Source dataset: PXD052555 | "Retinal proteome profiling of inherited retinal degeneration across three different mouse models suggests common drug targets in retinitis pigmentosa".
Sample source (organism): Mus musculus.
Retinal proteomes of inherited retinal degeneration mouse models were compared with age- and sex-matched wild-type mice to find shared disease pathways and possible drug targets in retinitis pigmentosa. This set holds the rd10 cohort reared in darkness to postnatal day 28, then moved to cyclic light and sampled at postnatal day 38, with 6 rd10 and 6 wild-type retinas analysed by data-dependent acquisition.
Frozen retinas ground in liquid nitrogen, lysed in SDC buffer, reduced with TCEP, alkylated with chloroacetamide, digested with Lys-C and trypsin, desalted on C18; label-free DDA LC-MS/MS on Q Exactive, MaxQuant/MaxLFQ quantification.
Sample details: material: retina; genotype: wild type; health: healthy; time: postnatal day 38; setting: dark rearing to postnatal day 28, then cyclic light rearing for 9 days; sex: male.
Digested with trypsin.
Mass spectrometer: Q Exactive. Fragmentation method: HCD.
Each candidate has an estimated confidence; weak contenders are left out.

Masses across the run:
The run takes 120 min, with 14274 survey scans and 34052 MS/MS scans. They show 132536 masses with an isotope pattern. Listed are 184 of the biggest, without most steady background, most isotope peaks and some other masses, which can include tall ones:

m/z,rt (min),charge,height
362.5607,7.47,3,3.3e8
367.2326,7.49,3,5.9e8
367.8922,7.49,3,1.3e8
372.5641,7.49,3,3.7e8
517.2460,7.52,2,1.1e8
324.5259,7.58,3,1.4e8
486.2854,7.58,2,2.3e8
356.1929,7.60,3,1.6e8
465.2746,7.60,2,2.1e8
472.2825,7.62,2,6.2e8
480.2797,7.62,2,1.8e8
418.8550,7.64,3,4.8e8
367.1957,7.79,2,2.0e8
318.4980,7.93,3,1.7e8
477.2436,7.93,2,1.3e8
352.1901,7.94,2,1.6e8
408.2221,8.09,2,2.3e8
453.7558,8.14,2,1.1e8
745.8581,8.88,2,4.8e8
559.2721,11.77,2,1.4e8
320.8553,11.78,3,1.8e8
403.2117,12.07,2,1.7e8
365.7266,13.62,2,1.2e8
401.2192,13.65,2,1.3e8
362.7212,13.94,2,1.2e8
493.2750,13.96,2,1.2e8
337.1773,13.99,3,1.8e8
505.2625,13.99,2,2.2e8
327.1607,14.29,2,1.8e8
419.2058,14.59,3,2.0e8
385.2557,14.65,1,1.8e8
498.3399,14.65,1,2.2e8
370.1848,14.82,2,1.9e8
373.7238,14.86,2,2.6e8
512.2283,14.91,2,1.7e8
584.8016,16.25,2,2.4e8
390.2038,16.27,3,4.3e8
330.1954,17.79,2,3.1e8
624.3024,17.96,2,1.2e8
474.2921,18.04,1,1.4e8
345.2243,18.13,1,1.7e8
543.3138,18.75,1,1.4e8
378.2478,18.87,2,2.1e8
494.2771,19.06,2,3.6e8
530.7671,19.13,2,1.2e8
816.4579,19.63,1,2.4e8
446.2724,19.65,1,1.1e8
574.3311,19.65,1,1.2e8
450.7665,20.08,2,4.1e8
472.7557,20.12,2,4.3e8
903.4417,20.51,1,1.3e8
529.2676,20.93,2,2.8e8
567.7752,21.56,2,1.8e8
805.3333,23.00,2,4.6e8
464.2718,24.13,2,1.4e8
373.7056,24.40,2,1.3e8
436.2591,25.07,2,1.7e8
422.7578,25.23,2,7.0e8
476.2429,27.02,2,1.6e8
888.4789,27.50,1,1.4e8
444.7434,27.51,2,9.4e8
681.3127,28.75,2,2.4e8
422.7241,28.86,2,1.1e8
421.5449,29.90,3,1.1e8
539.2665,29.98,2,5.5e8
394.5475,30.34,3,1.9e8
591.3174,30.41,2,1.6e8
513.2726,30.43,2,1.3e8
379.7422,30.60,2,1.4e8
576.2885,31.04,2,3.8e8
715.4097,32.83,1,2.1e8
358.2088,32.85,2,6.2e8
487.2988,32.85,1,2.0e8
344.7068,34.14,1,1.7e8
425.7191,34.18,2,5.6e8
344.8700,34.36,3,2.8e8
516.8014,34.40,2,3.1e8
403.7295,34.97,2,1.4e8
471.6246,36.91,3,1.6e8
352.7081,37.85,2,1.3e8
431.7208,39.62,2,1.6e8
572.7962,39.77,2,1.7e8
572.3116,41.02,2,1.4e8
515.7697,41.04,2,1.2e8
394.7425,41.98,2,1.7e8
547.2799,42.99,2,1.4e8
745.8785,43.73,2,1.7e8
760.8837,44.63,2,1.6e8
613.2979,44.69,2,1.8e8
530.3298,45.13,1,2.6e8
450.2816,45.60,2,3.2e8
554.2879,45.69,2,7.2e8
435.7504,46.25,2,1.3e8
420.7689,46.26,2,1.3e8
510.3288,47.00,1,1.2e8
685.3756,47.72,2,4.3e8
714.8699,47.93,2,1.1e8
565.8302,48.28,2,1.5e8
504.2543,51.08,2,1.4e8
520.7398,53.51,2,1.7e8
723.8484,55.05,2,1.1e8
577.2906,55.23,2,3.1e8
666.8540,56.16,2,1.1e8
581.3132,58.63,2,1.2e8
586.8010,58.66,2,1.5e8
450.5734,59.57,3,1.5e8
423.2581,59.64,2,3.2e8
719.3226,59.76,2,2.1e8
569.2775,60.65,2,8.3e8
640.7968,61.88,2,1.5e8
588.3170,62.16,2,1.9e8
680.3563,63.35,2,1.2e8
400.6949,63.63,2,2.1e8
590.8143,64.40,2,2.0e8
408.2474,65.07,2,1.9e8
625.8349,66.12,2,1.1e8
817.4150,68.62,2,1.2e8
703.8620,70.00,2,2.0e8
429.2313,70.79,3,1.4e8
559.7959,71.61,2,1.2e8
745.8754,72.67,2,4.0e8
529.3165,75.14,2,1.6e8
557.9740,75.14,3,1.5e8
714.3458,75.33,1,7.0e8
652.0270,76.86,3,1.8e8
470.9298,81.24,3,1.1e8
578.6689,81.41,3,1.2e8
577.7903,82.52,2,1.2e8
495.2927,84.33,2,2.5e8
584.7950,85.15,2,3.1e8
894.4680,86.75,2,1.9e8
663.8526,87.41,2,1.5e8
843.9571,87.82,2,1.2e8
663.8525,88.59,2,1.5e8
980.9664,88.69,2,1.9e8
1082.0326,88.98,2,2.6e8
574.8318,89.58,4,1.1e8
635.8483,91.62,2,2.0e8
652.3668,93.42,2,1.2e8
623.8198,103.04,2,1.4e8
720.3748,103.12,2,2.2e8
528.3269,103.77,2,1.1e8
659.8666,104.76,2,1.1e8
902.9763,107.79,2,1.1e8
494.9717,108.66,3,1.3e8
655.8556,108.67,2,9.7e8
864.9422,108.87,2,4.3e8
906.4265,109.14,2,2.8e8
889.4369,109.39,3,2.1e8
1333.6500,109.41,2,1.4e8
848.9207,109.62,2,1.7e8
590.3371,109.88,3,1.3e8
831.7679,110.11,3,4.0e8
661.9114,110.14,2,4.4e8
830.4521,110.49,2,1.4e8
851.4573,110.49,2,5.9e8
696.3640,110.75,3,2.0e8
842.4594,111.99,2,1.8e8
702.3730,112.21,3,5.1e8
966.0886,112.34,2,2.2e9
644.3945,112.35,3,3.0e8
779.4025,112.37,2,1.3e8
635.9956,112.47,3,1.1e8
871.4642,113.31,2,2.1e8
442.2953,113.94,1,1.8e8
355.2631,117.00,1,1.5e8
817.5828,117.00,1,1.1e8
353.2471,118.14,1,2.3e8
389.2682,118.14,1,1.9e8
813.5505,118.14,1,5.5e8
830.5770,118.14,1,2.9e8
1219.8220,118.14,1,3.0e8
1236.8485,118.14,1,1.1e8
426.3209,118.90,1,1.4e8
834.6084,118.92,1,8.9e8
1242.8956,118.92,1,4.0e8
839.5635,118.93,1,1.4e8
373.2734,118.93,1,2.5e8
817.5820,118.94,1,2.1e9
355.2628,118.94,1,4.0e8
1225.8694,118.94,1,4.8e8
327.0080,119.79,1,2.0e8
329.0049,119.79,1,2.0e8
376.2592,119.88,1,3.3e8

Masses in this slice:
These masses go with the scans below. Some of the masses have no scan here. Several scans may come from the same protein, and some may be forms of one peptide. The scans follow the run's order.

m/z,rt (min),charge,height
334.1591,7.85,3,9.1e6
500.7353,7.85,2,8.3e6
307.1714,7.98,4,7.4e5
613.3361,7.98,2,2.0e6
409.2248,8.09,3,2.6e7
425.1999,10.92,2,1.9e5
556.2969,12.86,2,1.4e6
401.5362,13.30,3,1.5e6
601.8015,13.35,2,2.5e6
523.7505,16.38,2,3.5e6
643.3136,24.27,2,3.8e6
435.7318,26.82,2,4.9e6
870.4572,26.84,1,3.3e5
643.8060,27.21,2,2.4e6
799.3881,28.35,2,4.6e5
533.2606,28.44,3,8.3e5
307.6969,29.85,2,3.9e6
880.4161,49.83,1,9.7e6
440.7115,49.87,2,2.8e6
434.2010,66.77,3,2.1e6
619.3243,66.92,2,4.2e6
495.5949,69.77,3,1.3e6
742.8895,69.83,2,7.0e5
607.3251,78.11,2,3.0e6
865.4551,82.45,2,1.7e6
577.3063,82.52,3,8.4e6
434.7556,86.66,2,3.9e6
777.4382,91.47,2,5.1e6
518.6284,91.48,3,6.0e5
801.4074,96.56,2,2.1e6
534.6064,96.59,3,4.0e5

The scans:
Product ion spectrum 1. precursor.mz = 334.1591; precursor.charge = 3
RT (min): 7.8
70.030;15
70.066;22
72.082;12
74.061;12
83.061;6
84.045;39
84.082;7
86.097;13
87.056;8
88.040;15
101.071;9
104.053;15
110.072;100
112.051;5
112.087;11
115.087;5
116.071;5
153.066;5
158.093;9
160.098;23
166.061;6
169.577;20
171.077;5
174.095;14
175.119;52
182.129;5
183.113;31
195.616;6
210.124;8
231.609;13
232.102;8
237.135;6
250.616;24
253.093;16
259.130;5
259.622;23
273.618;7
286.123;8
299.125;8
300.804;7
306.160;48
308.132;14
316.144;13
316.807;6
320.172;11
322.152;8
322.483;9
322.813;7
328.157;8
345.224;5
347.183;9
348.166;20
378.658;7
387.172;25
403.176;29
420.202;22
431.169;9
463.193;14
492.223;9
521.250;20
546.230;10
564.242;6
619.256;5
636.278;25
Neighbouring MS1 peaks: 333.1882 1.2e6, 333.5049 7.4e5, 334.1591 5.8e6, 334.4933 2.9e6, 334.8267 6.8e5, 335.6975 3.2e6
Sequence: QVHDTNMR (almost certain)
Peak assignments:
* 72.082 = immonium V
* 74.061 = immonium T
* 84.045 = immonium Q-NH3
* 87.056 = immonium N
* 88.040 = immonium D
* 101.071 = a1
* 104.053 = immonium M
* 110.072 = immonium H
* 112.087 = immonium R-NH3
* 158.093 = y1-NH3
* 174.095 = b3-H2O^2
* 175.119 = y1
* 210.124 = b2-H2O
* 231.609 = b4-H2O^2
* 232.102 = b4-NH3^2
* 237.135 = int. VH
* 253.093 = int. HD
* 306.160 = y2
* 328.157 = p-H2O^3
* 347.183 = b3-H2O
* 348.166 = b3-NH3
* 378.658 = y6-NH3^2
* 387.172 = y6^2
* 403.176 = y3-NH3
* 420.202 = y3
* 463.193 = b4-NH3
* 521.250 = y4
* 564.242 = b5-NH3
* 619.256 = y5-NH3
* 636.278 = y5

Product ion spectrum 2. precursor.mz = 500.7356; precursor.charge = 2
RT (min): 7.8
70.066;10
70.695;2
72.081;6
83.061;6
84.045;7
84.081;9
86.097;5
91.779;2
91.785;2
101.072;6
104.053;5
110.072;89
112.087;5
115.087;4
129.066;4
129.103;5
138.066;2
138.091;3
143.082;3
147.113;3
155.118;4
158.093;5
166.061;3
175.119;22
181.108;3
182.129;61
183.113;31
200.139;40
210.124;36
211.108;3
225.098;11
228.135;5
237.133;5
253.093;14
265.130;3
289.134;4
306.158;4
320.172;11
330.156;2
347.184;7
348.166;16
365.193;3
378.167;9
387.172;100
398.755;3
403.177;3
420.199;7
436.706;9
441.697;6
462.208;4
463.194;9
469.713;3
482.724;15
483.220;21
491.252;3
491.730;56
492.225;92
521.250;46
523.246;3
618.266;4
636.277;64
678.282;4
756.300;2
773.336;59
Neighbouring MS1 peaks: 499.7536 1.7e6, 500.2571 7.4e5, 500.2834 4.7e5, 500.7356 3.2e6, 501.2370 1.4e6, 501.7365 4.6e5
Same neutral mass as scan 1, at another charge and at about the same time. Recurring here: that scan's y1, y2, y3, y4, y5 and y6^2.
Sequence: QVHDTNMR (almost certain)
Peak assignments:
* 72.081 = immonium V
* 84.045 = immonium Q-NH3
* 101.072 = a1
* 104.053 = immonium M
* 110.072 = immonium H
* 112.087 = immonium R-NH3
* 158.093 = y1-NH3
* 175.119 = y1
* 200.139 = a2
* 210.124 = b2-H2O
* 211.108 = b2-NH3
* 225.098 = int. HD-CO
* 228.135 = b2
* 237.133 = int. VH
* 253.093 = int. HD
* 289.134 = y2-NH3
* 306.158 = y2
* 347.184 = b3-H2O
* 348.166 = b3-NH3
* 365.193 = b3
* 378.167 = y6-H2O^2
* 387.172 = y6^2
* 403.177 = y3-NH3
* 420.199 = y3
* 436.706 = y7^2
* 462.208 = b4-H2O
* 463.194 = b4-NH3
* 491.730 = p-H2O^2
* 492.225 = p-NH3^2
* 521.250 = y4
* 618.266 = y5-H2O
* 636.277 = y5
* 678.282 = b6-NH3
* 773.336 = y6

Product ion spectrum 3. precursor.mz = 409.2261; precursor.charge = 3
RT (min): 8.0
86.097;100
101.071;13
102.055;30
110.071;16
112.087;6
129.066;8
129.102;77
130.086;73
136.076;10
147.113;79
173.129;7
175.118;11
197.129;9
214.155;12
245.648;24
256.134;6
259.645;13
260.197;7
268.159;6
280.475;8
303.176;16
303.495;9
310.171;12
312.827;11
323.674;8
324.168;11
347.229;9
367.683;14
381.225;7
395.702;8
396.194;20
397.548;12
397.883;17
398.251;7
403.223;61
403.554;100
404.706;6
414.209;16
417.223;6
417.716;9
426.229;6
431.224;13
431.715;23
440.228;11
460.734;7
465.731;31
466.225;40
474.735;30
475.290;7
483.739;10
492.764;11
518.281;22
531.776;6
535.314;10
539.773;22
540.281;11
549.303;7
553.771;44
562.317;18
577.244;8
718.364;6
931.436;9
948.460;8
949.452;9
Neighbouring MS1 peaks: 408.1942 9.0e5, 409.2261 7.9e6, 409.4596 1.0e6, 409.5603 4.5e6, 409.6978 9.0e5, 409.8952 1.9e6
Sequence: QIRHESGASIK (almost certain)
Peak assignments:
* 86.097 = immonium L/I
* 101.071 = a1
* 102.055 = immonium E
* 110.071 = immonium H
* 112.087 = immonium R-NH3
* 129.066 = int. GA
* 129.102 = y1-H2O
* 130.086 = y1-NH3
* 147.113 = y1
* 214.155 = a2
* 259.645 = b4-NH3^2
* 260.197 = y2
* 268.159 = b4^2
* 323.674 = b5-H2O^2
* 324.168 = b5-NH3^2
* 347.229 = y3
* 367.683 = b6-NH3^2
* 381.225 = b3-NH3
* 395.702 = b7-H2O^2
* 396.194 = b7-NH3^2
* 398.251 = b3
* 403.223 = p-H2O^3
* 403.554 = p-NH3^3
* 404.706 = b7^2
* 431.224 = b8-H2O^2
* 431.715 = b8-NH3^2
* 440.228 = b8^2
* 474.735 = b9-H2O^2
* 475.290 = y5
* 483.739 = b9^2
* 492.764 = y9^2
* 518.281 = b4-NH3
* 531.776 = b10-NH3^2
* 535.314 = b4
* 540.281 = b10^2
* 549.303 = y10^2
* 562.317 = y6
* 948.460 = b9-H2O
* 949.452 = b9-NH3

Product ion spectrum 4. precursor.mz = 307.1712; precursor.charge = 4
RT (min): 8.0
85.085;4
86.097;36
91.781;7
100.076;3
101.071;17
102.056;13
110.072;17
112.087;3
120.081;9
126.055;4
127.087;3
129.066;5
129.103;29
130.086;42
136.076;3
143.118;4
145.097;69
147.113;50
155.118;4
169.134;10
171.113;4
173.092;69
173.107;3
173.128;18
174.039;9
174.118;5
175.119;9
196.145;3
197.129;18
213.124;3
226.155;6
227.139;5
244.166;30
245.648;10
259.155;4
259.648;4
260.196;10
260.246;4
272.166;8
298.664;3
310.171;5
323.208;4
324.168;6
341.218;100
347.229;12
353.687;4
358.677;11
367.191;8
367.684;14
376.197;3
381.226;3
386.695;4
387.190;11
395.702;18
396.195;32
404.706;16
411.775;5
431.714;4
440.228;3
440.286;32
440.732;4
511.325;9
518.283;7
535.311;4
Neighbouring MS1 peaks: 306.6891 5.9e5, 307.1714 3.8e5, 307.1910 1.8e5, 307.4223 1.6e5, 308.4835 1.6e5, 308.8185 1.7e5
The same neutral mass as scan 3, at another charge and at about the same time. The peaks in common include that scan's b4, b7^2, b8^2, y1, y2 and y3.
Sequence: QIRHESGASIK (almost certain)
Peak assignments:
* 86.097 = immonium L/I
* 101.071 = a1
* 102.056 = immonium E
* 110.072 = immonium H
* 112.087 = immonium R-NH3
* 129.103 = y1-H2O
* 130.086 = y1-NH3
* 147.113 = y1
* 174.118 = y3^2
* 259.155 = b4-H2O^2
* 259.648 = b4-NH3^2
* 260.196 = y2
* 324.168 = b5-NH3^2
* 347.229 = y3
* 367.191 = b6-H2O^2
* 367.684 = b6-NH3^2
* 376.197 = b6^2
* 381.226 = b3-NH3
* 395.702 = b7-H2O^2
* 396.195 = b7-NH3^2
* 404.706 = b7^2
* 431.714 = b8-NH3^2
* 440.228 = b8^2
* 518.283 = b4-NH3
* 535.311 = b4

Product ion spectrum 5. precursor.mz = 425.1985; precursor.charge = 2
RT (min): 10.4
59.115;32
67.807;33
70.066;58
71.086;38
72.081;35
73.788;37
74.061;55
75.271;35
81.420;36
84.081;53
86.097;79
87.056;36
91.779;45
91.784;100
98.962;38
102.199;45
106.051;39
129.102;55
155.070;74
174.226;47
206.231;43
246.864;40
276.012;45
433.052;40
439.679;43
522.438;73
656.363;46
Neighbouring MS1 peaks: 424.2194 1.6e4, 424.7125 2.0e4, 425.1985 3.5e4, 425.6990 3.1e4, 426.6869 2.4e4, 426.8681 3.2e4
Sequence: KC(cam)GDQNK (about even)
Peak assignments:
* 84.081 = immonium K-NH3
* 87.056 = immonium N
* 129.102 = y1-H2O

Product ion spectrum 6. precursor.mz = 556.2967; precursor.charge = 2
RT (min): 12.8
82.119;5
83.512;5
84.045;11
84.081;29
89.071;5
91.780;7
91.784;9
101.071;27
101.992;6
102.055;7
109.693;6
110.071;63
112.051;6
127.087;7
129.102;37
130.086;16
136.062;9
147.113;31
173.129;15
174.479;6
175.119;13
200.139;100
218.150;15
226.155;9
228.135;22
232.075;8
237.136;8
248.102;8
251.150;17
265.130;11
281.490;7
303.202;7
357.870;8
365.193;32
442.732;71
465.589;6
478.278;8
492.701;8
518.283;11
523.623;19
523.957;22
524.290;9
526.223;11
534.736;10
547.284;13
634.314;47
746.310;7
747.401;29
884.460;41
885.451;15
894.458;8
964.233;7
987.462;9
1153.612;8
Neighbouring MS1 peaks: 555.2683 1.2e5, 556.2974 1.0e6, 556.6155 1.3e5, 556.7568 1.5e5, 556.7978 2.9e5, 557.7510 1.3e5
Sequence: (cam)-AVHLSSGGQAK (more likely than not)
Peak assignments:
* 84.045 = immonium Q-NH3
* 84.081 = immonium K-NH3
* 101.071 = a1
* 110.071 = immonium H
* 129.102 = y1-H2O
* 130.086 = y1-NH3
* 147.113 = y1
* 200.139 = a2
* 218.150 = y2
* 228.135 = b2
* 237.136 = int. VH
* 251.150 = int. HL
* 365.193 = b3
* 442.732 = y9^2
* 478.278 = b4
* 547.284 = y6
* 634.314 = y7
* 747.401 = y8
* 884.460 = y9

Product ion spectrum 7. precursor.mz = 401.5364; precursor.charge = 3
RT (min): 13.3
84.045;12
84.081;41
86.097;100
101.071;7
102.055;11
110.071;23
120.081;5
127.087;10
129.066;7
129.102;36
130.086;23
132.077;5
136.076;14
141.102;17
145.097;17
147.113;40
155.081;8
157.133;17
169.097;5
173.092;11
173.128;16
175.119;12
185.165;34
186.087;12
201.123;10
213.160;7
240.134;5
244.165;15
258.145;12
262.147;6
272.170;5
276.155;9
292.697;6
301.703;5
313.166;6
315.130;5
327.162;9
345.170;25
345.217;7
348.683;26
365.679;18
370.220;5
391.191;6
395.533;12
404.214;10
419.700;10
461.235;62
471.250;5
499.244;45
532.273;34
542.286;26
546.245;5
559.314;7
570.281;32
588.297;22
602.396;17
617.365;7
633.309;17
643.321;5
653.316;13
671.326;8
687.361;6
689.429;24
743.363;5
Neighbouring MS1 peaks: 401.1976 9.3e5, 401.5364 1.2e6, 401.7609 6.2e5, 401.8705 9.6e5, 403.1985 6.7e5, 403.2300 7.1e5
Sequence: RMGPGATAGGAEK (almost certain)
Peak assignments:
* 84.045 = immonium E-H2O
* 84.081 = immonium K-NH3
* 102.055 = immonium E
* 129.102 = y1-H2O
* 130.086 = y1-NH3
* 147.113 = y1
* 186.087 = int. AGG
* 258.145 = y2-H2O
* 276.155 = y2
* 315.130 = int. GGAE
* 327.162 = b3-H2O
* 345.170 = b3
* 391.191 = b9-H2O^2
* 395.533 = p-H2O^3
* 404.214 = y4
* 419.700 = b10-H2O^2
* 461.235 = y5
* 471.250 = a5
* 499.244 = b5
* 532.273 = y6
* 542.286 = a6
* 570.281 = b6
* 653.316 = b7-H2O
* 671.326 = b7
* 743.363 = y9-H2O

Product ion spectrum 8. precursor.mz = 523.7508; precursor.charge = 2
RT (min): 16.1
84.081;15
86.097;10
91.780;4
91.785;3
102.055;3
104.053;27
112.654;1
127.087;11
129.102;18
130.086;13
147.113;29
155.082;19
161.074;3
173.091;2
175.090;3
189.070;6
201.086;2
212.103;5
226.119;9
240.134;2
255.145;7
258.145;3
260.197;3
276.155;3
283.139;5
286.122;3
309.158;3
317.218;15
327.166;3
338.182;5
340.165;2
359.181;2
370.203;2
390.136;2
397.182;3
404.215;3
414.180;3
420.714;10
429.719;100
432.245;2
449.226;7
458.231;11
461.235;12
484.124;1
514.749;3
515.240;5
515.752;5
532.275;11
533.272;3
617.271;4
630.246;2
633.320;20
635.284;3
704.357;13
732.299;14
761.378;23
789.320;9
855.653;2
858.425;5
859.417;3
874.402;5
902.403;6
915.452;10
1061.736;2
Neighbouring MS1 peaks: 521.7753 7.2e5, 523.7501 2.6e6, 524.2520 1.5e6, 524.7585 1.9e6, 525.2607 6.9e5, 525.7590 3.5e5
Relative to scan 7, the neutral mass is about 156.10 Da lighter. Recurring here: scan 7's y1, y2, y4, y5 and y6. Moved by the same mass: that scan's b3 to 189.070 (b2 here), b6 to 414.180 (b5 here).
Sequence: MGPGATAGGAEK (almost certain)
Peak assignments:
* 84.081 = immonium K-NH3
* 102.055 = immonium E
* 104.053 = immonium M
* 127.087 = int. GP-CO
* 129.102 = y1-H2O
* 130.086 = y1-NH3
* 147.113 = y1
* 155.082 = int. GP
* 161.074 = a2
* 173.091 = int. AT
* 189.070 = b2
* 201.086 = int. AE
* 212.103 = int. GPG
* 226.119 = int. PGA
* 258.145 = y2-H2O
* 276.155 = y2
* 283.139 = int. GPGA
* 286.122 = b3
* 327.166 = int. PGAT
* 404.215 = y4
* 414.180 = b5
* 420.714 = y10-H2O^2
* 429.719 = y10^2
* 449.226 = y11-H2O^2
* 458.231 = y11^2
* 461.235 = y5
* 514.749 = p-H2O^2
* 515.240 = p-NH3^2
* 532.275 = y6
* 633.320 = y7
* 704.357 = y8
* 761.378 = y9
* 858.425 = y10
* 915.452 = y11

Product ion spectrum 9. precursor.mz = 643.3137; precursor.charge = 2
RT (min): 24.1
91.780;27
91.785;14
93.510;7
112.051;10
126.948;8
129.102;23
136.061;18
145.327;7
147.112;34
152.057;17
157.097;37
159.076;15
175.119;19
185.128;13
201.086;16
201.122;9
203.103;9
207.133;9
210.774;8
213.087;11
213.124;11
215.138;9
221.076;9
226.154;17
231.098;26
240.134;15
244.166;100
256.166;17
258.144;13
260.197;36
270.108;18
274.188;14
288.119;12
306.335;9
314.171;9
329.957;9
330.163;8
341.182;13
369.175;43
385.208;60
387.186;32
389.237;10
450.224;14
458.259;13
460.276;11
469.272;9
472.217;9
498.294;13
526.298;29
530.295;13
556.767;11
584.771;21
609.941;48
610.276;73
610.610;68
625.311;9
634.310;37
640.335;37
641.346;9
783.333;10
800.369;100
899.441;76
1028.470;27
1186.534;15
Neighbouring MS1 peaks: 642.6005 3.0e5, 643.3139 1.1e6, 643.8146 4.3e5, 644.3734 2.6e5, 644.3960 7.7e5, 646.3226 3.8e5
Sequence: VGTEVC(cam)NGGPAPK (almost certain)
Peak assignments:
* 129.102 = a2
* 147.112 = y1
* 157.097 = b2
* 159.076 = int. GT
* 203.103 = int. TE-CO
* 213.087 = int. TE-H2O
* 226.154 = y2-H2O
* 231.098 = int. TE
* 240.134 = b3-H2O
* 244.166 = y2
* 258.144 = b3
* 270.108 = int. GTE-H2O
* 288.119 = int. GTE
* 330.163 = int. TEV
* 369.175 = b4-H2O
* 387.186 = b4
* 450.224 = y9^2
* 469.272 = y5
* 526.298 = y6
* 584.771 = y12-H2O^2
* 634.310 = p-H2O^2
* 640.335 = y7
* 783.333 = y8-NH3
* 800.369 = y8
* 899.441 = y9
* 1028.470 = y10
* 1186.534 = y12

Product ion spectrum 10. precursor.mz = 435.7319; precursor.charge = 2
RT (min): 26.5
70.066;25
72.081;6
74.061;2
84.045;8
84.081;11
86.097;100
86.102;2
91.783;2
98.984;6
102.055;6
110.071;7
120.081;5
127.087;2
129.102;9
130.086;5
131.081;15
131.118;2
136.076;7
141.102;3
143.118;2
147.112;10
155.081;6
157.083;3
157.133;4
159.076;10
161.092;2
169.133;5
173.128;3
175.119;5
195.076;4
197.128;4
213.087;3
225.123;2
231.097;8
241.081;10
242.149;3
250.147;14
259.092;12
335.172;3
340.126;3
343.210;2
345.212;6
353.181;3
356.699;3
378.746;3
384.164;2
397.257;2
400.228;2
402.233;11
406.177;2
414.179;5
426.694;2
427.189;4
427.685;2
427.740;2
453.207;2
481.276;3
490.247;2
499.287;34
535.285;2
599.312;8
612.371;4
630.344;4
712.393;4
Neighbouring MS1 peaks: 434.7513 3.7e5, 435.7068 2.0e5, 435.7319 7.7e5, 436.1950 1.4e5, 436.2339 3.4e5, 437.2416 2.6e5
Sequence: EELPGPTK (almost certain)
Peak assignments:
* 70.066 = immonium P
* 74.061 = immonium T
* 84.045 = immonium E-H2O
* 84.081 = immonium K-NH3
* 86.097 = immonium L/I
* 102.055 = a1
* 127.087 = int. PG-CO
* 129.102 = y1-H2O
* 130.086 = y1-NH3
* 147.112 = y1
* 155.081 = int. PG
* 231.097 = a2
* 241.081 = b2-H2O
* 250.147 = y5^2
* 259.092 = b2
* 345.212 = y3
* 353.181 = int. PGPT
* 402.233 = y4
* 481.276 = y5-H2O
* 499.287 = y5
* 612.371 = y6

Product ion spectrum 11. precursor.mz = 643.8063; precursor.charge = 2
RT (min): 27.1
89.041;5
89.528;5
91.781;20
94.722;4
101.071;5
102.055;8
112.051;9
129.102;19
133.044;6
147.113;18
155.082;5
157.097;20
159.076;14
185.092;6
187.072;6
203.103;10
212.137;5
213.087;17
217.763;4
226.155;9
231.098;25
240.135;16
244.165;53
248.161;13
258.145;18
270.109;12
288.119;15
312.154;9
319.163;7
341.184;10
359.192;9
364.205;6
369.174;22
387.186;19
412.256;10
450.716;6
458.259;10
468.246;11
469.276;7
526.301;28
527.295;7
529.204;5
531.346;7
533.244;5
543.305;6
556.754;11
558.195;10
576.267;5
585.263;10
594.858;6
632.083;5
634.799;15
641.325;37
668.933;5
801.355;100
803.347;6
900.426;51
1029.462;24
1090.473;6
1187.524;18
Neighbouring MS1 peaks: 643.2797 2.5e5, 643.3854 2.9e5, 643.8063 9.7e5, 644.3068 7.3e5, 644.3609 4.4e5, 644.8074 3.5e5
Relative to scan 9, this peptide measures about 0.99 Da heavier. The peaks in common include that scan's b2, b3, b4, y1, y2, y5 and y6. Shifted by that mass, divided by the ion's charge: scan 9's y7 to 641.325, y8 to 801.355, y9 to 900.426, y9^2 to 450.716, y10 to 1029.462.
Sequence: VGTEVC(cam)N(deam)GGPAPK (almost certain)
Peak assignments:
* 102.055 = immonium E
* 129.102 = a2
* 133.044 = immonium C(cam)
* 147.113 = y1
* 155.082 = int. GP
* 157.097 = b2
* 159.076 = int. GT
* 203.103 = int. TE-CO
* 213.087 = int. TE-H2O
* 226.155 = y2-H2O
* 231.098 = int. TE
* 240.135 = b3-H2O
* 244.165 = y2
* 258.145 = b3
* 270.109 = int. GTE-H2O
* 288.119 = int. GTE
* 359.192 = a4
* 369.174 = b4-H2O
* 387.186 = b4
* 412.256 = y4
* 450.716 = y9^2
* 468.246 = b5-H2O
* 469.276 = y5
* 526.301 = y6
* 556.754 = y11-H2O^2
* 585.263 = y12-H2O^2
* 634.799 = p-H2O^2
* 641.325 = y7
* 801.355 = y8
* 900.426 = y9
* 1029.462 = y10
* 1187.524 = y12

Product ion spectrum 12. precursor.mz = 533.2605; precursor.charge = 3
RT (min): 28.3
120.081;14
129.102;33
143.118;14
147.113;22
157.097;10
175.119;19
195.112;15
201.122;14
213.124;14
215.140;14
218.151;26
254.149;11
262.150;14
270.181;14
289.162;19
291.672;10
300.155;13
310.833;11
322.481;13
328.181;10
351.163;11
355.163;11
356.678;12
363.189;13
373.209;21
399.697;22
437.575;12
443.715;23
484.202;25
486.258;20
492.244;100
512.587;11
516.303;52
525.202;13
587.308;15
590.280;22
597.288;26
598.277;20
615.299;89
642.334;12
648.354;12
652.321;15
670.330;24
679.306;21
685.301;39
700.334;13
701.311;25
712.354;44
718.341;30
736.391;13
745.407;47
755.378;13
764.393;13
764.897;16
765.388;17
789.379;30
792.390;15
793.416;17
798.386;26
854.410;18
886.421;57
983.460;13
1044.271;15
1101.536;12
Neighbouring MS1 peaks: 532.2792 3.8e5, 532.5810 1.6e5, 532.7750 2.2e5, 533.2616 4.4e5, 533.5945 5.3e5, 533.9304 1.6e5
Sequence: KEDLEPPAQDQEAK (almost certain)
Peak assignments:
* 129.102 = y1-H2O
* 147.113 = y1
* 195.112 = int. PP
* 201.122 = y2-NH3
* 218.151 = y2
* 351.163 = y6-NH3^2
* 355.163 = b3-H2O
* 356.678 = b6^2
* 443.715 = y8^2
* 486.258 = b4
* 492.244 = y9^2
* 587.308 = a5
* 590.280 = y5
* 597.288 = b5-H2O
* 598.277 = b5-NH3
* 615.299 = b5
* 700.334 = y6-H2O
* 701.311 = y6-NH3
* 712.354 = b6
* 718.341 = y6
* 789.379 = y7
* 792.390 = b7-NH3
* 886.421 = y8
Looks chimeric with: AGGGRPSSPSPSVVSEK [z=3] - y3 363.189, y6 648.354, b8 670.330, y7 745.407, b10 854.410

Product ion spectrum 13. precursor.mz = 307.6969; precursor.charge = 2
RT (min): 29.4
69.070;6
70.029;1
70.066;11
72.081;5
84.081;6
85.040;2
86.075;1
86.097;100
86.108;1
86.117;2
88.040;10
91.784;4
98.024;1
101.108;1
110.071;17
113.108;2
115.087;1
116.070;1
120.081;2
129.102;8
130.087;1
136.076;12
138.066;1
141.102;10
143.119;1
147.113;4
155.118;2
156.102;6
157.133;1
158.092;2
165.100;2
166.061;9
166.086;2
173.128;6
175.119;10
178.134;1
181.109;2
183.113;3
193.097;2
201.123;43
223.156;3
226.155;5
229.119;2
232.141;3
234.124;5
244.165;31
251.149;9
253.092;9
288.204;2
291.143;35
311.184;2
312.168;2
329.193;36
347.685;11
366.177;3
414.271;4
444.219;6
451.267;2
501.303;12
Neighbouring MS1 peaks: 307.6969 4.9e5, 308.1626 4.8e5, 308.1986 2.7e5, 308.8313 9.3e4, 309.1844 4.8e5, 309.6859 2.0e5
Sequence: no reliable match

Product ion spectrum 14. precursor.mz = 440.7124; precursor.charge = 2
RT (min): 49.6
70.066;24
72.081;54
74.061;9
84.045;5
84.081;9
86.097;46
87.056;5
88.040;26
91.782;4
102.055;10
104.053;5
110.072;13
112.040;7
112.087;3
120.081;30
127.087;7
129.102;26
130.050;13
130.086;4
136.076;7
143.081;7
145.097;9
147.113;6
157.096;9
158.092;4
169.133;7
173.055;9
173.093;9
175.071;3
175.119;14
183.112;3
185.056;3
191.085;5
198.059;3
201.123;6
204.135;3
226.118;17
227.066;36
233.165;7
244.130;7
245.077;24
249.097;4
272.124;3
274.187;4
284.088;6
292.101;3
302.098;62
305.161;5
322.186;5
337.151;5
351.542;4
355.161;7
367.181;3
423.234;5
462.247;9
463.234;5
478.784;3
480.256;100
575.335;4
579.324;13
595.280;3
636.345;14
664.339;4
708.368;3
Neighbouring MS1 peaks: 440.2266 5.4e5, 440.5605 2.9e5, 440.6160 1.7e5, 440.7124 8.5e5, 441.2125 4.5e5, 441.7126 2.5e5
Sequence: (ac)-SDGVGTFR (almost certain)
Peak assignments:
* 72.081 = immonium V
* 74.061 = immonium T
* 88.040 = immonium D
* 102.055 = a1
* 112.087 = immonium R-NH3
* 120.081 = immonium F
* 129.102 = int. GV-CO
* 130.050 = b1
* 157.096 = int. GV
* 158.092 = y1-NH3
* 173.055 = int. DG
* 175.119 = y1
* 227.066 = b2-H2O
* 245.077 = b2
* 272.124 = int. DGV
* 284.088 = b3-H2O
* 302.098 = b3
* 305.161 = y2-NH3
* 322.186 = y2
* 367.181 = y7-H2O^2
* 423.234 = y3
* 462.247 = y4-H2O
* 463.234 = y4-NH3
* 480.256 = y4
* 579.324 = y5
* 636.345 = y6

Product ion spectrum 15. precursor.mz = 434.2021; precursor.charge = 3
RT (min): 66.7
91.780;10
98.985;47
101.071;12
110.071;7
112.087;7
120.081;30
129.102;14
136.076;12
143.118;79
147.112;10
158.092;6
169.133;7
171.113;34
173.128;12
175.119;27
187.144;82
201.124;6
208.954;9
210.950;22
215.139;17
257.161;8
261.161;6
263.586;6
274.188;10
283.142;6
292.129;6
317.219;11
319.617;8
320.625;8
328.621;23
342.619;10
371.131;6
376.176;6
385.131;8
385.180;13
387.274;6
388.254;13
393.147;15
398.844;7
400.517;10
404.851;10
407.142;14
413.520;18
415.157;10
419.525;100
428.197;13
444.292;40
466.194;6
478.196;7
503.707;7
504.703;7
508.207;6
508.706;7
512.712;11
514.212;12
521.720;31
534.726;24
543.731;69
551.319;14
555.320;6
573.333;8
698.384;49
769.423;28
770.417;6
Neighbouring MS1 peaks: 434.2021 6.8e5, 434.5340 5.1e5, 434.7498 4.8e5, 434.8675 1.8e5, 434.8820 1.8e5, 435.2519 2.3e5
Sequence: no peptide assigned

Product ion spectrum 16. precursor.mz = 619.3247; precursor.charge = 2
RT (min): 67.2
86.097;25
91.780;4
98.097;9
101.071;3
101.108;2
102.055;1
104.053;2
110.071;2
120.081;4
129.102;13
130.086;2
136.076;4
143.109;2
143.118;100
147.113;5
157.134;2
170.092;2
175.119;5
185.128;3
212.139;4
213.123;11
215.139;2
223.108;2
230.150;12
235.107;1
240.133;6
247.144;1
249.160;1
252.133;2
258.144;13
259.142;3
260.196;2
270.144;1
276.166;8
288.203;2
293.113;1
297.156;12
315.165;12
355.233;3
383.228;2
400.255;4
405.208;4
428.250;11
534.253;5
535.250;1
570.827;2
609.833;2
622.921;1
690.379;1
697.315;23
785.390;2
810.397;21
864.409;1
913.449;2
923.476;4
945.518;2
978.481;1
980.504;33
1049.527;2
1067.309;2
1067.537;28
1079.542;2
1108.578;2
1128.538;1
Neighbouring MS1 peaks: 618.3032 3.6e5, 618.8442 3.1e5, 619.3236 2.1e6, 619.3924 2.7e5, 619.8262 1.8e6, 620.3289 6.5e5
Sequence: none found

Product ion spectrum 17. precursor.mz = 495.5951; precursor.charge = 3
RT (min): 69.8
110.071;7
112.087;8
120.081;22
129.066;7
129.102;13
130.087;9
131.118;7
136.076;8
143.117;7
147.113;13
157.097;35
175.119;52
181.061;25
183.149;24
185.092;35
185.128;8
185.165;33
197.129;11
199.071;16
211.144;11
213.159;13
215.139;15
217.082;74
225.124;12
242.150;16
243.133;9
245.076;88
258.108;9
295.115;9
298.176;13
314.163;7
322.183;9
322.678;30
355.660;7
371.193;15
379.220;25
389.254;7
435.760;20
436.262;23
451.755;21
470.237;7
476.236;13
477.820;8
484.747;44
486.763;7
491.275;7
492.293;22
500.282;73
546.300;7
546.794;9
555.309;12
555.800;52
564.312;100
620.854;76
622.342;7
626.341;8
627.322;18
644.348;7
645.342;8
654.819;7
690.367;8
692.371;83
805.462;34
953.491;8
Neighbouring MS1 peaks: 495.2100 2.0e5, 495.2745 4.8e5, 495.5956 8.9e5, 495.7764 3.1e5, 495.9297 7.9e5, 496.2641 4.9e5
Sequence: DEIQEILPTRDR (almost certain)
Peak assignments:
* 112.087 = immonium R-NH3
* 175.119 = y1
* 183.149 = int. LP-CO
* 211.144 = int. LP
* 215.139 = int. EI-CO
* 217.082 = a2
* 225.124 = int. EI-H2O
* 242.150 = int. IQ
* 243.133 = int. EI
* 245.076 = b2
* 258.108 = int. QE
* 314.163 = y5-NH3^2
* 322.678 = y5^2
* 371.193 = int. EIQ
* 379.220 = y6^2
* 435.760 = y7^2
* 436.262 = y7^2+i
* 470.237 = int. PTRD
* 491.275 = y8-H2O^2
* 500.282 = y8^2
* 555.309 = y9-H2O^2
* 555.800 = y9-NH3^2
* 564.312 = y9^2
* 620.854 = y10^2
* 626.341 = y5-H2O
* 627.322 = y5-NH3
* 644.348 = y5
Looks chimeric with: SPIAEAVFR [z=2] - b2 185.092, b3 298.176, y4 492.293, y6 692.371, y7 805.462

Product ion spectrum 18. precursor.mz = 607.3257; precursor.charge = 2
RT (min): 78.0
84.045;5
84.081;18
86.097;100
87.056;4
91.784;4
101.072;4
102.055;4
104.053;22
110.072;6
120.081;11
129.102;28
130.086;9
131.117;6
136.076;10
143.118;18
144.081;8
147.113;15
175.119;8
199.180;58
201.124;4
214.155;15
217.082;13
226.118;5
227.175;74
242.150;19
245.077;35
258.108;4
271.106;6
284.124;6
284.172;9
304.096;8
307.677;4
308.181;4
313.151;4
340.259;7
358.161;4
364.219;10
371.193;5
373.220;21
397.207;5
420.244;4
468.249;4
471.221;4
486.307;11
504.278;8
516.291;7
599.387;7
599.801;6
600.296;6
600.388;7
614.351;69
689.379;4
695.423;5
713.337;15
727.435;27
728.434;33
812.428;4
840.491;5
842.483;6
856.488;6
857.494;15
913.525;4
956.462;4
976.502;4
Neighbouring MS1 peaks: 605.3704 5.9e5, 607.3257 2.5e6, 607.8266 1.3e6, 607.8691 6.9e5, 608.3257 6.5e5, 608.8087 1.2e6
Compared with scan 17, this peptide measures about 271.13 Da lighter. Recurring here: that scan's b2 and y1. Shifted by that mass: scan 17's y5 to 373.220 (y3 here).
Sequence: DEIQEILPTR (almost certain)
Peak assignments:
* 84.045 = immonium E-H2O
* 86.097 = immonium L/I
* 101.072 = immonium Q
* 102.055 = immonium E
* 175.119 = y1
* 217.082 = a2
* 245.077 = b2
* 358.161 = b3
* 371.193 = int. EIQ
* 373.220 = y3
* 486.307 = y4
* 599.387 = y5
* 728.434 = y6
* 856.488 = y7

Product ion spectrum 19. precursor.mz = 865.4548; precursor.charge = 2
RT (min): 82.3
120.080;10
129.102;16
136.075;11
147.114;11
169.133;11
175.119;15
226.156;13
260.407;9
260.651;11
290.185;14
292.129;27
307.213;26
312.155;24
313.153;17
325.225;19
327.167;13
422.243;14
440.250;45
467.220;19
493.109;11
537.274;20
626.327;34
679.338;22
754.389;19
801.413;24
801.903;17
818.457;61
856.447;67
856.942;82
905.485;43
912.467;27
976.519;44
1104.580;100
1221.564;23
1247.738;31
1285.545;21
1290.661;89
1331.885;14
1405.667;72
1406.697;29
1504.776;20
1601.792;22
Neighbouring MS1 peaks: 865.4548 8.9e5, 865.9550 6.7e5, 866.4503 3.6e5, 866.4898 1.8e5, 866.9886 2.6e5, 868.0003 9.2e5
Sequence: KPVDWGAASPAIQSFR (almost certain)
Peak assignments:
* 120.080 = immonium F
* 175.119 = y1
* 226.156 = b2
* 307.213 = b3-H2O
* 312.155 = int. PVD
* 325.225 = b3
* 327.167 = int. AASP
* 422.243 = b4-H2O
* 440.250 = b4
* 537.274 = y4
* 626.327 = b5
* 754.389 = b7
* 801.413 = y15^2
* 818.457 = y7
* 856.447 = p-H2O^2
* 856.942 = p-NH3^2
* 905.485 = y8
* 912.467 = b9
* 976.519 = y9
* 1104.580 = y11
* 1290.661 = y12
* 1405.667 = y13
* 1504.776 = y14
* 1601.792 = y15

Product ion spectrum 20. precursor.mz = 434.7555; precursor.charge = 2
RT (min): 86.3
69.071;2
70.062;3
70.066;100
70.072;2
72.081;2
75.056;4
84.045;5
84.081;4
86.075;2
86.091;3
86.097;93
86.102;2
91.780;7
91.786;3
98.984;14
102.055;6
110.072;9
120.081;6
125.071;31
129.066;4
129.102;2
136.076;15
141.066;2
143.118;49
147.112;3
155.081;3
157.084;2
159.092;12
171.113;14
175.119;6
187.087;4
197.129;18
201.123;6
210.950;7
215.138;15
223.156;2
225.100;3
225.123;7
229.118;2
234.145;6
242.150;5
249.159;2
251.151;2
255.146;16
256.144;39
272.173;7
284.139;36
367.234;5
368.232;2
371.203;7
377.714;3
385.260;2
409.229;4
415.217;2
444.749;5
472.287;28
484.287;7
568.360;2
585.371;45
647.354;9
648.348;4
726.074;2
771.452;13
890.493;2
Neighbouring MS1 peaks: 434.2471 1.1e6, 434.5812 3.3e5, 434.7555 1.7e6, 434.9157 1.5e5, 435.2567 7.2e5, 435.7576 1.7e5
Sequence: PWISLPR (highly likely)
Peak assignments:
* 70.066 = immonium P
* 86.097 = immonium L/I
* 159.092 = immonium W
* 175.119 = y1
* 201.123 = int. IS
* 255.146 = y2-NH3
* 256.144 = a2
* 272.173 = y2
* 284.139 = b2
* 368.232 = y3-NH3
* 377.714 = y6-NH3^2
* 385.260 = y3
* 472.287 = y4
* 585.371 = y5
* 771.452 = y6

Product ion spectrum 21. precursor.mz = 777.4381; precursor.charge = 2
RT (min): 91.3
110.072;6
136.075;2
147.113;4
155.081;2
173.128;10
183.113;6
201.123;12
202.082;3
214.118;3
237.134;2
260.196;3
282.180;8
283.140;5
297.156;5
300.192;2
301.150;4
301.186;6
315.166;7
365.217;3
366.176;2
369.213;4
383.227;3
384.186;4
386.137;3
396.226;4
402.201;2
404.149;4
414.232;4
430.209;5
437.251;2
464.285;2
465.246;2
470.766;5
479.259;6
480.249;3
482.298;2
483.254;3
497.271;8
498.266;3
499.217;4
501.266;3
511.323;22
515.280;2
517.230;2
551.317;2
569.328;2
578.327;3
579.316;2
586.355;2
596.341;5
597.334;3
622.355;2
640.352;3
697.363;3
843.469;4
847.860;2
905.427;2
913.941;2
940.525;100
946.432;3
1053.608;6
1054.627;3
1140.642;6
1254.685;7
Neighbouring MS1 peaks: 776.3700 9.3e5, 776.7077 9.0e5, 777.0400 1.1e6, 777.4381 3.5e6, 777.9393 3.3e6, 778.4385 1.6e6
Sequence: VTVNSLPGFQPIGPK (almost certain)
Peak assignments:
* 147.113 = y1
* 155.081 = int. PG
* 173.128 = a2
* 183.113 = b2-H2O
* 201.123 = b2
* 202.082 = int. NS
* 214.118 = int. VN
* 282.180 = b3-H2O
* 283.140 = int. VNS-H2O
* 297.156 = int. TVN-H2O
* 300.192 = b3
* 301.150 = int. VNS
* 301.186 = y3
* 315.166 = int. TVN
* 365.217 = int. PIGP
* 396.226 = b4-H2O
* 402.201 = int. TVNS
* 414.232 = b4
* 430.209 = int. PGFQ
* 470.766 = y9^2
* 483.254 = b5-H2O
* 501.266 = b5
* 511.323 = y5
* 596.341 = b6-H2O
* 622.355 = y6-NH3
* 843.469 = y8
* 940.525 = y9
* 1053.608 = y10
* 1140.642 = y11
* 1254.685 = y12

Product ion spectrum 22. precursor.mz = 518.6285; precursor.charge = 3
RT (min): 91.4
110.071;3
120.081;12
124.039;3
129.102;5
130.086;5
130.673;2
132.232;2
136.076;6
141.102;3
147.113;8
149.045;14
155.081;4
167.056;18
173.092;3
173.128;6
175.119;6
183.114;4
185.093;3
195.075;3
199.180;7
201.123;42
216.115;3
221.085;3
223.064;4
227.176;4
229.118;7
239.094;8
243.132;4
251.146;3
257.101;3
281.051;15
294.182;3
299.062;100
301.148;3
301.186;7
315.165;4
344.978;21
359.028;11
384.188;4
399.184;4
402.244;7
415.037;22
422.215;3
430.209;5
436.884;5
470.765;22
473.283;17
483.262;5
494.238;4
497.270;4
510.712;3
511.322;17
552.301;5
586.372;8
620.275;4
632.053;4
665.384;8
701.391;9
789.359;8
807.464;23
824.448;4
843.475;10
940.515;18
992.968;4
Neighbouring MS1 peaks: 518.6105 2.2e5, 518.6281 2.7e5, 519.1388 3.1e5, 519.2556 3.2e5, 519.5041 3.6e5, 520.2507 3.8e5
Same neutral mass as scan 21, in a different charge state and at about the same time. The peaks in common include that scan's b2, y1, y3, y5, y8, y9 and y9^2.
Sequence: VTVNSLPGFQPIGPK (highly likely)
Peak assignments:
* 120.081 = immonium F
* 129.102 = y1-H2O
* 130.086 = y1-NH3
* 147.113 = y1
* 173.128 = a2
* 183.114 = b2-H2O
* 201.123 = b2
* 301.148 = int. VNS
* 301.186 = y3
* 315.165 = int. TVN
* 430.209 = int. PGFQ
* 470.765 = y9^2
* 511.322 = y5
* 843.475 = y8
* 940.515 = y9

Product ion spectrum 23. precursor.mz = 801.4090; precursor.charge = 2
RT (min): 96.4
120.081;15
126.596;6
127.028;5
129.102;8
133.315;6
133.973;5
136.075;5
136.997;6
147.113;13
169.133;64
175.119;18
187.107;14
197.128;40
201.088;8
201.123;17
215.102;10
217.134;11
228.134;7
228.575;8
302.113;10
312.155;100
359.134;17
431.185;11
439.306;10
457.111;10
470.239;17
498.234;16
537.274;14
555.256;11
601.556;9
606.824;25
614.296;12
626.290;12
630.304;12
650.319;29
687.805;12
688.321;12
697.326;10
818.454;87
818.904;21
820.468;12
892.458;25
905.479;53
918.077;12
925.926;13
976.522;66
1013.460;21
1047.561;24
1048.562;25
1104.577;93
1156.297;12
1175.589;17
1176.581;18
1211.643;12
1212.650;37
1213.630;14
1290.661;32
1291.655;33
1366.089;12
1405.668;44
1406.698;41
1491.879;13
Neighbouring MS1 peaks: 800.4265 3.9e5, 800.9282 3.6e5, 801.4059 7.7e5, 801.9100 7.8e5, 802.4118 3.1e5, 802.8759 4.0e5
Against scan 19, the neutral mass is about 128.09 Da lighter. Recurring here: scan 19's y1, y4, y7, y8, y9, y11, y12 and y13. Moved by the same mass: scan 19's b3 to 197.128 (b2 here), b4 to 312.155 (b3 here), b5 to 498.234 (b4 here), b7 to 626.290 (b6 here).
Sequence: PVDWGAASPAIQSFR (almost certain)
Peak assignments:
* 120.081 = immonium F
* 169.133 = a2
* 175.119 = y1
* 187.107 = int. VD-CO
* 197.128 = b2
* 215.102 = int. VD
* 302.113 = int. DW
* 312.155 = b3
* 359.134 = int. DWG
* 470.239 = a4
* 498.234 = b4
* 537.274 = y4
* 555.256 = b5
* 626.290 = b6
* 697.326 = b7
* 818.454 = y7
* 905.479 = y8
* 976.522 = y9
* 1047.561 = y10
* 1048.562 = y10+i
* 1104.577 = y11
* 1175.589 = b12-H2O
* 1176.581 = b12-NH3
* 1290.661 = y12
* 1291.655 = y12+i
* 1405.668 = y13

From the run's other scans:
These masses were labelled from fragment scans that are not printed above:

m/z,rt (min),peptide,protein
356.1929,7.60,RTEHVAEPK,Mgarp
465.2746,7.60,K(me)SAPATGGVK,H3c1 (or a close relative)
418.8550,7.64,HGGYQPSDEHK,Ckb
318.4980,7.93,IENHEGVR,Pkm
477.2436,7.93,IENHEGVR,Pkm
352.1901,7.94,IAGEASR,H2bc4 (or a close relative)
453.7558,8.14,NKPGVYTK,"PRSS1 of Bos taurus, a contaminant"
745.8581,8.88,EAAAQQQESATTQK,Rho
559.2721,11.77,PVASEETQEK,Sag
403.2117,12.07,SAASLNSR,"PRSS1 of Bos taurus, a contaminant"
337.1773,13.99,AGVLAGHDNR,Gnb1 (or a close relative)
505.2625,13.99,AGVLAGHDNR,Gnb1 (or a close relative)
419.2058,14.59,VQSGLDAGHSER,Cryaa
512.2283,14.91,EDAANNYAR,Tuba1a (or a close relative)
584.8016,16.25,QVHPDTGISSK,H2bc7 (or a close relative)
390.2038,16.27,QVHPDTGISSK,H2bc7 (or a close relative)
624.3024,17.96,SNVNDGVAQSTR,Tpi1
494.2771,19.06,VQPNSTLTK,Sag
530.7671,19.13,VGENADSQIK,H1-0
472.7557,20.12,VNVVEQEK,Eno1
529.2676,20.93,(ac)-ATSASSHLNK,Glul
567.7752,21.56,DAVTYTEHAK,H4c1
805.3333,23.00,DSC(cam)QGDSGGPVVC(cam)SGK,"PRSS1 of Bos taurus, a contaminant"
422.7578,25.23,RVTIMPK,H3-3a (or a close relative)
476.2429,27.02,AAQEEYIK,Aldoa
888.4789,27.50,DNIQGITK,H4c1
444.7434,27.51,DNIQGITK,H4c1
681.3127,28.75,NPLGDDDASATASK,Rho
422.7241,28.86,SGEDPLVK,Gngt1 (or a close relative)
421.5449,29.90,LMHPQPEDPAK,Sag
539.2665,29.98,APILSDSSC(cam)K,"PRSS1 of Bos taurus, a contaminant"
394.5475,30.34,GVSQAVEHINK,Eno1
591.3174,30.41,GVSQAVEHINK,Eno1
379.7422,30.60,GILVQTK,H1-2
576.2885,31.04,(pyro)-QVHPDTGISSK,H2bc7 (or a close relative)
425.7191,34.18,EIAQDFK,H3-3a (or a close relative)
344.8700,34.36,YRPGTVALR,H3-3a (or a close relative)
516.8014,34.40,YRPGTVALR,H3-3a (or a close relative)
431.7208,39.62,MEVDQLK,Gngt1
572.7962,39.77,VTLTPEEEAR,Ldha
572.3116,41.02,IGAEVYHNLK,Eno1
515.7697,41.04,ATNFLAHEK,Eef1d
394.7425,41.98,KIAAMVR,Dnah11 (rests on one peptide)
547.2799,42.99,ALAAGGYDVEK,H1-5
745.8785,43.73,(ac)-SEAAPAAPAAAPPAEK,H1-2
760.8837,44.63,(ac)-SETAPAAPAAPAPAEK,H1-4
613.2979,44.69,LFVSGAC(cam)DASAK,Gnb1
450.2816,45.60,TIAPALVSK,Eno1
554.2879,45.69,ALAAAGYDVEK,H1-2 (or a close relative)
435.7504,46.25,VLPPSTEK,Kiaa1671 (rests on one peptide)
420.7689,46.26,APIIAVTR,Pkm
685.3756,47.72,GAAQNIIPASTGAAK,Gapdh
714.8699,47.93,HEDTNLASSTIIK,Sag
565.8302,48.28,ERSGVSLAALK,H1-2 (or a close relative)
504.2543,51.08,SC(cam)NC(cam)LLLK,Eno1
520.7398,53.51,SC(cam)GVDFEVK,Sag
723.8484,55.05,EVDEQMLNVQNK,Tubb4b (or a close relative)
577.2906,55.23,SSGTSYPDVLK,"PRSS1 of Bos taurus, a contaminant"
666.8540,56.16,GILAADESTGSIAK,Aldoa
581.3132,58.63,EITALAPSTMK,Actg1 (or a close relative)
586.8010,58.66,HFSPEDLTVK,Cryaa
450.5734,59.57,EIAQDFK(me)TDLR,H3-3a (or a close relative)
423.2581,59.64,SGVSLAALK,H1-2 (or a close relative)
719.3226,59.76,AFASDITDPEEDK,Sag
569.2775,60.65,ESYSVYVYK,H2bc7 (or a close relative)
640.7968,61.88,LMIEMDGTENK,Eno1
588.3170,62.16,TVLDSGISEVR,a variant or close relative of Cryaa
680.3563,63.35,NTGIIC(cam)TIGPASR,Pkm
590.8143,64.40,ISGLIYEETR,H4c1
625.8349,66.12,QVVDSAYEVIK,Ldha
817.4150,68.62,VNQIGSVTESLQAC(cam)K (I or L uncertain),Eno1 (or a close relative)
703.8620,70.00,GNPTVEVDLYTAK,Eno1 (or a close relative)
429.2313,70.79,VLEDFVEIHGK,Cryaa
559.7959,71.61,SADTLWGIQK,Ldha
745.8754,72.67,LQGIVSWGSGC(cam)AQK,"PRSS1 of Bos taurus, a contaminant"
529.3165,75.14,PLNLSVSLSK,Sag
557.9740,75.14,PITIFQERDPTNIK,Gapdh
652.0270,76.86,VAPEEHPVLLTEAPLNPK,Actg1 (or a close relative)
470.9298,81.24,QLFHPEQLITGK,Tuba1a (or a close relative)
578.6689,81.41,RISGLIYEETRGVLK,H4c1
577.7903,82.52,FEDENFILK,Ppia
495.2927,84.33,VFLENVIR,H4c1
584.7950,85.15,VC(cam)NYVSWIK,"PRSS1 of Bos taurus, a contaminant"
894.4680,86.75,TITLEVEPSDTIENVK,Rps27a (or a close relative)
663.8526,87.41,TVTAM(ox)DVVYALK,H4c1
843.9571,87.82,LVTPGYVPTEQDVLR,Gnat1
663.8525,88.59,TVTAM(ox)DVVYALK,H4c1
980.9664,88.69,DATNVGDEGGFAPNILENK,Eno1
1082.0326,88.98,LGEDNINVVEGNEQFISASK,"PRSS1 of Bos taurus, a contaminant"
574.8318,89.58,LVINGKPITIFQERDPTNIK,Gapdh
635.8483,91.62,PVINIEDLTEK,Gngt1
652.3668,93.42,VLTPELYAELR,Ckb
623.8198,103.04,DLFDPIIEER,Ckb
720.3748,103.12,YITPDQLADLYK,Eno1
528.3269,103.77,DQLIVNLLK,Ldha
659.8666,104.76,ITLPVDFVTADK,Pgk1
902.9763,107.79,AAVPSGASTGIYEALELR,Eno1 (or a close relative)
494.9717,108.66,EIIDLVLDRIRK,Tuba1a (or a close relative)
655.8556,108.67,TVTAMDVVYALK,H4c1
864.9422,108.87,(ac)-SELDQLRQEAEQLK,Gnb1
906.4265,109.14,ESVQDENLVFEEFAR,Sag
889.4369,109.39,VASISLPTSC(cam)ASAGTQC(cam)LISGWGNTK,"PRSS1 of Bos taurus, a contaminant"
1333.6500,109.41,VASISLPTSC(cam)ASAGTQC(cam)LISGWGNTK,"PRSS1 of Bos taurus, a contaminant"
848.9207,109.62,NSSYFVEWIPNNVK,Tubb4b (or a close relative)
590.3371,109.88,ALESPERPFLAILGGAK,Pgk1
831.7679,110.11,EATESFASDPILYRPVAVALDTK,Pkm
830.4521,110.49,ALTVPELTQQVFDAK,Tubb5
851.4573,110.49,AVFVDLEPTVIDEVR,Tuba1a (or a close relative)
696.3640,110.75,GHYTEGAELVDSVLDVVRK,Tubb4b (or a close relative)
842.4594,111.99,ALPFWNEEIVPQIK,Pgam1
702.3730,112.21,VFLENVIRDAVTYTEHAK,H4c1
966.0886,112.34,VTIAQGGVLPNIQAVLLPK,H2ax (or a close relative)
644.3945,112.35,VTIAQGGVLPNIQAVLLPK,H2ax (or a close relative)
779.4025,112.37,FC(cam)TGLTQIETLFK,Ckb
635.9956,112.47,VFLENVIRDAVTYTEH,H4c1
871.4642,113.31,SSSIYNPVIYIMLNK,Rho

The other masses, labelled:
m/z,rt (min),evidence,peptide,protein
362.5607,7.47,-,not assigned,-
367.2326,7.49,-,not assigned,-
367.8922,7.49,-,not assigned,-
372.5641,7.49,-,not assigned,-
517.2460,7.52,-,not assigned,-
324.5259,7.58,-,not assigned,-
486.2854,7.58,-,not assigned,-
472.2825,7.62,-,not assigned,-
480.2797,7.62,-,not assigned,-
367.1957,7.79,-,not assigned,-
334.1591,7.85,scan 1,QVHDTNMR,Sv2a (or a close relative)
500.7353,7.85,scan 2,QVHDTNMR,Sv2a (or a close relative)
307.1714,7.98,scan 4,QIRHESGASIK,Hnrnpk
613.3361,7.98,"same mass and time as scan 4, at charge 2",QIRHESGASIK,Hnrnpk
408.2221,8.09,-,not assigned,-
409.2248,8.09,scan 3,QIRHESGASIK,Hnrnpk
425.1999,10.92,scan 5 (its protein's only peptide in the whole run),KC(cam)GDQNK (uncertain),"Reck, if the peptide is right (rests on one peptide)"
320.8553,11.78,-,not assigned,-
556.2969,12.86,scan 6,(cam)-AVHLSSGGQAK (uncertain),"Crygs, if the peptide is right"
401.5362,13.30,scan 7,RMGPGATAGGAEK,Rab1a
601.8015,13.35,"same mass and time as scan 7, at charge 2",RMGPGATAGGAEK,Rab1a
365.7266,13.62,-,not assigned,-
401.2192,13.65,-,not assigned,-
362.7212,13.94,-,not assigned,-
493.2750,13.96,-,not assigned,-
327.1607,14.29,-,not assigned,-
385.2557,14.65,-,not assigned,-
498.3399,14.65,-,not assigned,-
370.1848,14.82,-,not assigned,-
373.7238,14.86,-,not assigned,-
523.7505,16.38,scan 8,MGPGATAGGAEK,Rab1a
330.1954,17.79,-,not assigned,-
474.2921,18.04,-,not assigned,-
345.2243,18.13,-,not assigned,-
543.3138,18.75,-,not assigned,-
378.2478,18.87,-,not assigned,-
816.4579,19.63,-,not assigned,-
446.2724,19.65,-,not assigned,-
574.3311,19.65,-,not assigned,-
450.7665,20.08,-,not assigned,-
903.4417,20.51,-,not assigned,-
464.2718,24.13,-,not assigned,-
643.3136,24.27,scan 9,VGTEVC(cam)NGGPAPK,Pde6b
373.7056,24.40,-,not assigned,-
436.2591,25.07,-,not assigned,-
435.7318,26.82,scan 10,EELPGPTK,Pde6b
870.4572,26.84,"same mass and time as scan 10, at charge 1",EELPGPTK,Pde6b
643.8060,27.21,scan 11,VGTEVC(cam)N(deam)GGPAPK,Pde6b
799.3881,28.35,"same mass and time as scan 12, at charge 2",KEDLEPPAQDQEAK,Sncg
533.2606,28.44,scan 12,KEDLEPPAQDQEAK,Sncg
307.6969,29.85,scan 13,not assigned,-
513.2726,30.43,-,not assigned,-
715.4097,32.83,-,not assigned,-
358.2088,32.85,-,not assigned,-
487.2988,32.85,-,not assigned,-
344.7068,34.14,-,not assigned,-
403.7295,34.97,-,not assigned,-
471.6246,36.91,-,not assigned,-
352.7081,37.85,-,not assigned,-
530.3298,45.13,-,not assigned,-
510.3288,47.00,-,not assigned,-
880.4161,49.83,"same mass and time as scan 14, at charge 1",(ac)-SDGVGTFR,Rlbp1
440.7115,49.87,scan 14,(ac)-SDGVGTFR,Rlbp1
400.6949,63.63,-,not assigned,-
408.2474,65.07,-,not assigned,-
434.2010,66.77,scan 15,not assigned,-
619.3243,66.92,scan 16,not assigned,-
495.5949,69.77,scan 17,DEIQEILPTRDR,Pde6b
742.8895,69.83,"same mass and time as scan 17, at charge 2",DEIQEILPTRDR,Pde6b
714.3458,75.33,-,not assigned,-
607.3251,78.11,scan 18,DEIQEILPTR,Pde6b
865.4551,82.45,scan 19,KPVDWGAASPAIQSFR,Crygs
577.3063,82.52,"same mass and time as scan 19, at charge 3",KPVDWGAASPAIQSFR,Crygs
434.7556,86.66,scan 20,PWISLPR,-
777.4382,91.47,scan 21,VTVNSLPGFQPIGPK,Pcp2
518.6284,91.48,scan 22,VTVNSLPGFQPIGPK,Pcp2
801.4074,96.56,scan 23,PVDWGAASPAIQSFR,Crygs
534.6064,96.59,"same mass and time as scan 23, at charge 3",PVDWGAASPAIQSFR,Crygs
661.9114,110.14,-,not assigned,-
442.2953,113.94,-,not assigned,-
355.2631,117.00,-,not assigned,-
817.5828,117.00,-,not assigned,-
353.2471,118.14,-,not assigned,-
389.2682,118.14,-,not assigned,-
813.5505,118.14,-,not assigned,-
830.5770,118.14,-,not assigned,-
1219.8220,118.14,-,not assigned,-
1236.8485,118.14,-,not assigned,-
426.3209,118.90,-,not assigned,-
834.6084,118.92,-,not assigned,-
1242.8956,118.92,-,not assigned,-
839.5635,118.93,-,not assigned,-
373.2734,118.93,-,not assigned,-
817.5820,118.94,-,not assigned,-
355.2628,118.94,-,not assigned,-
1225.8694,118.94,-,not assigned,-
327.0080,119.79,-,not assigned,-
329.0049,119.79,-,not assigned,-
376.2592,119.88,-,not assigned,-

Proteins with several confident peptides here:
- Scans 7 and 8: 2 peptides of Ras-related protein Rab-1A (Rab1a, P62821). These scans cover residues 175-187 of its 205 residues.
- Scans 9, 10, 11, 17 and 18: 4 peptides of Rod cGMP-specific 3',5'-cyclic phosphodiesterase subunit beta (Pde6b, P23440). These scans cover residues 461-472, 491-498 and 837-849 of its 856 residues.
- Scans 19 and 23: 2 peptides of Gamma-crystallin S (Crygs, O35486). These scans cover residues 159-174 of its 178 residues. Scan 6 may belong here too.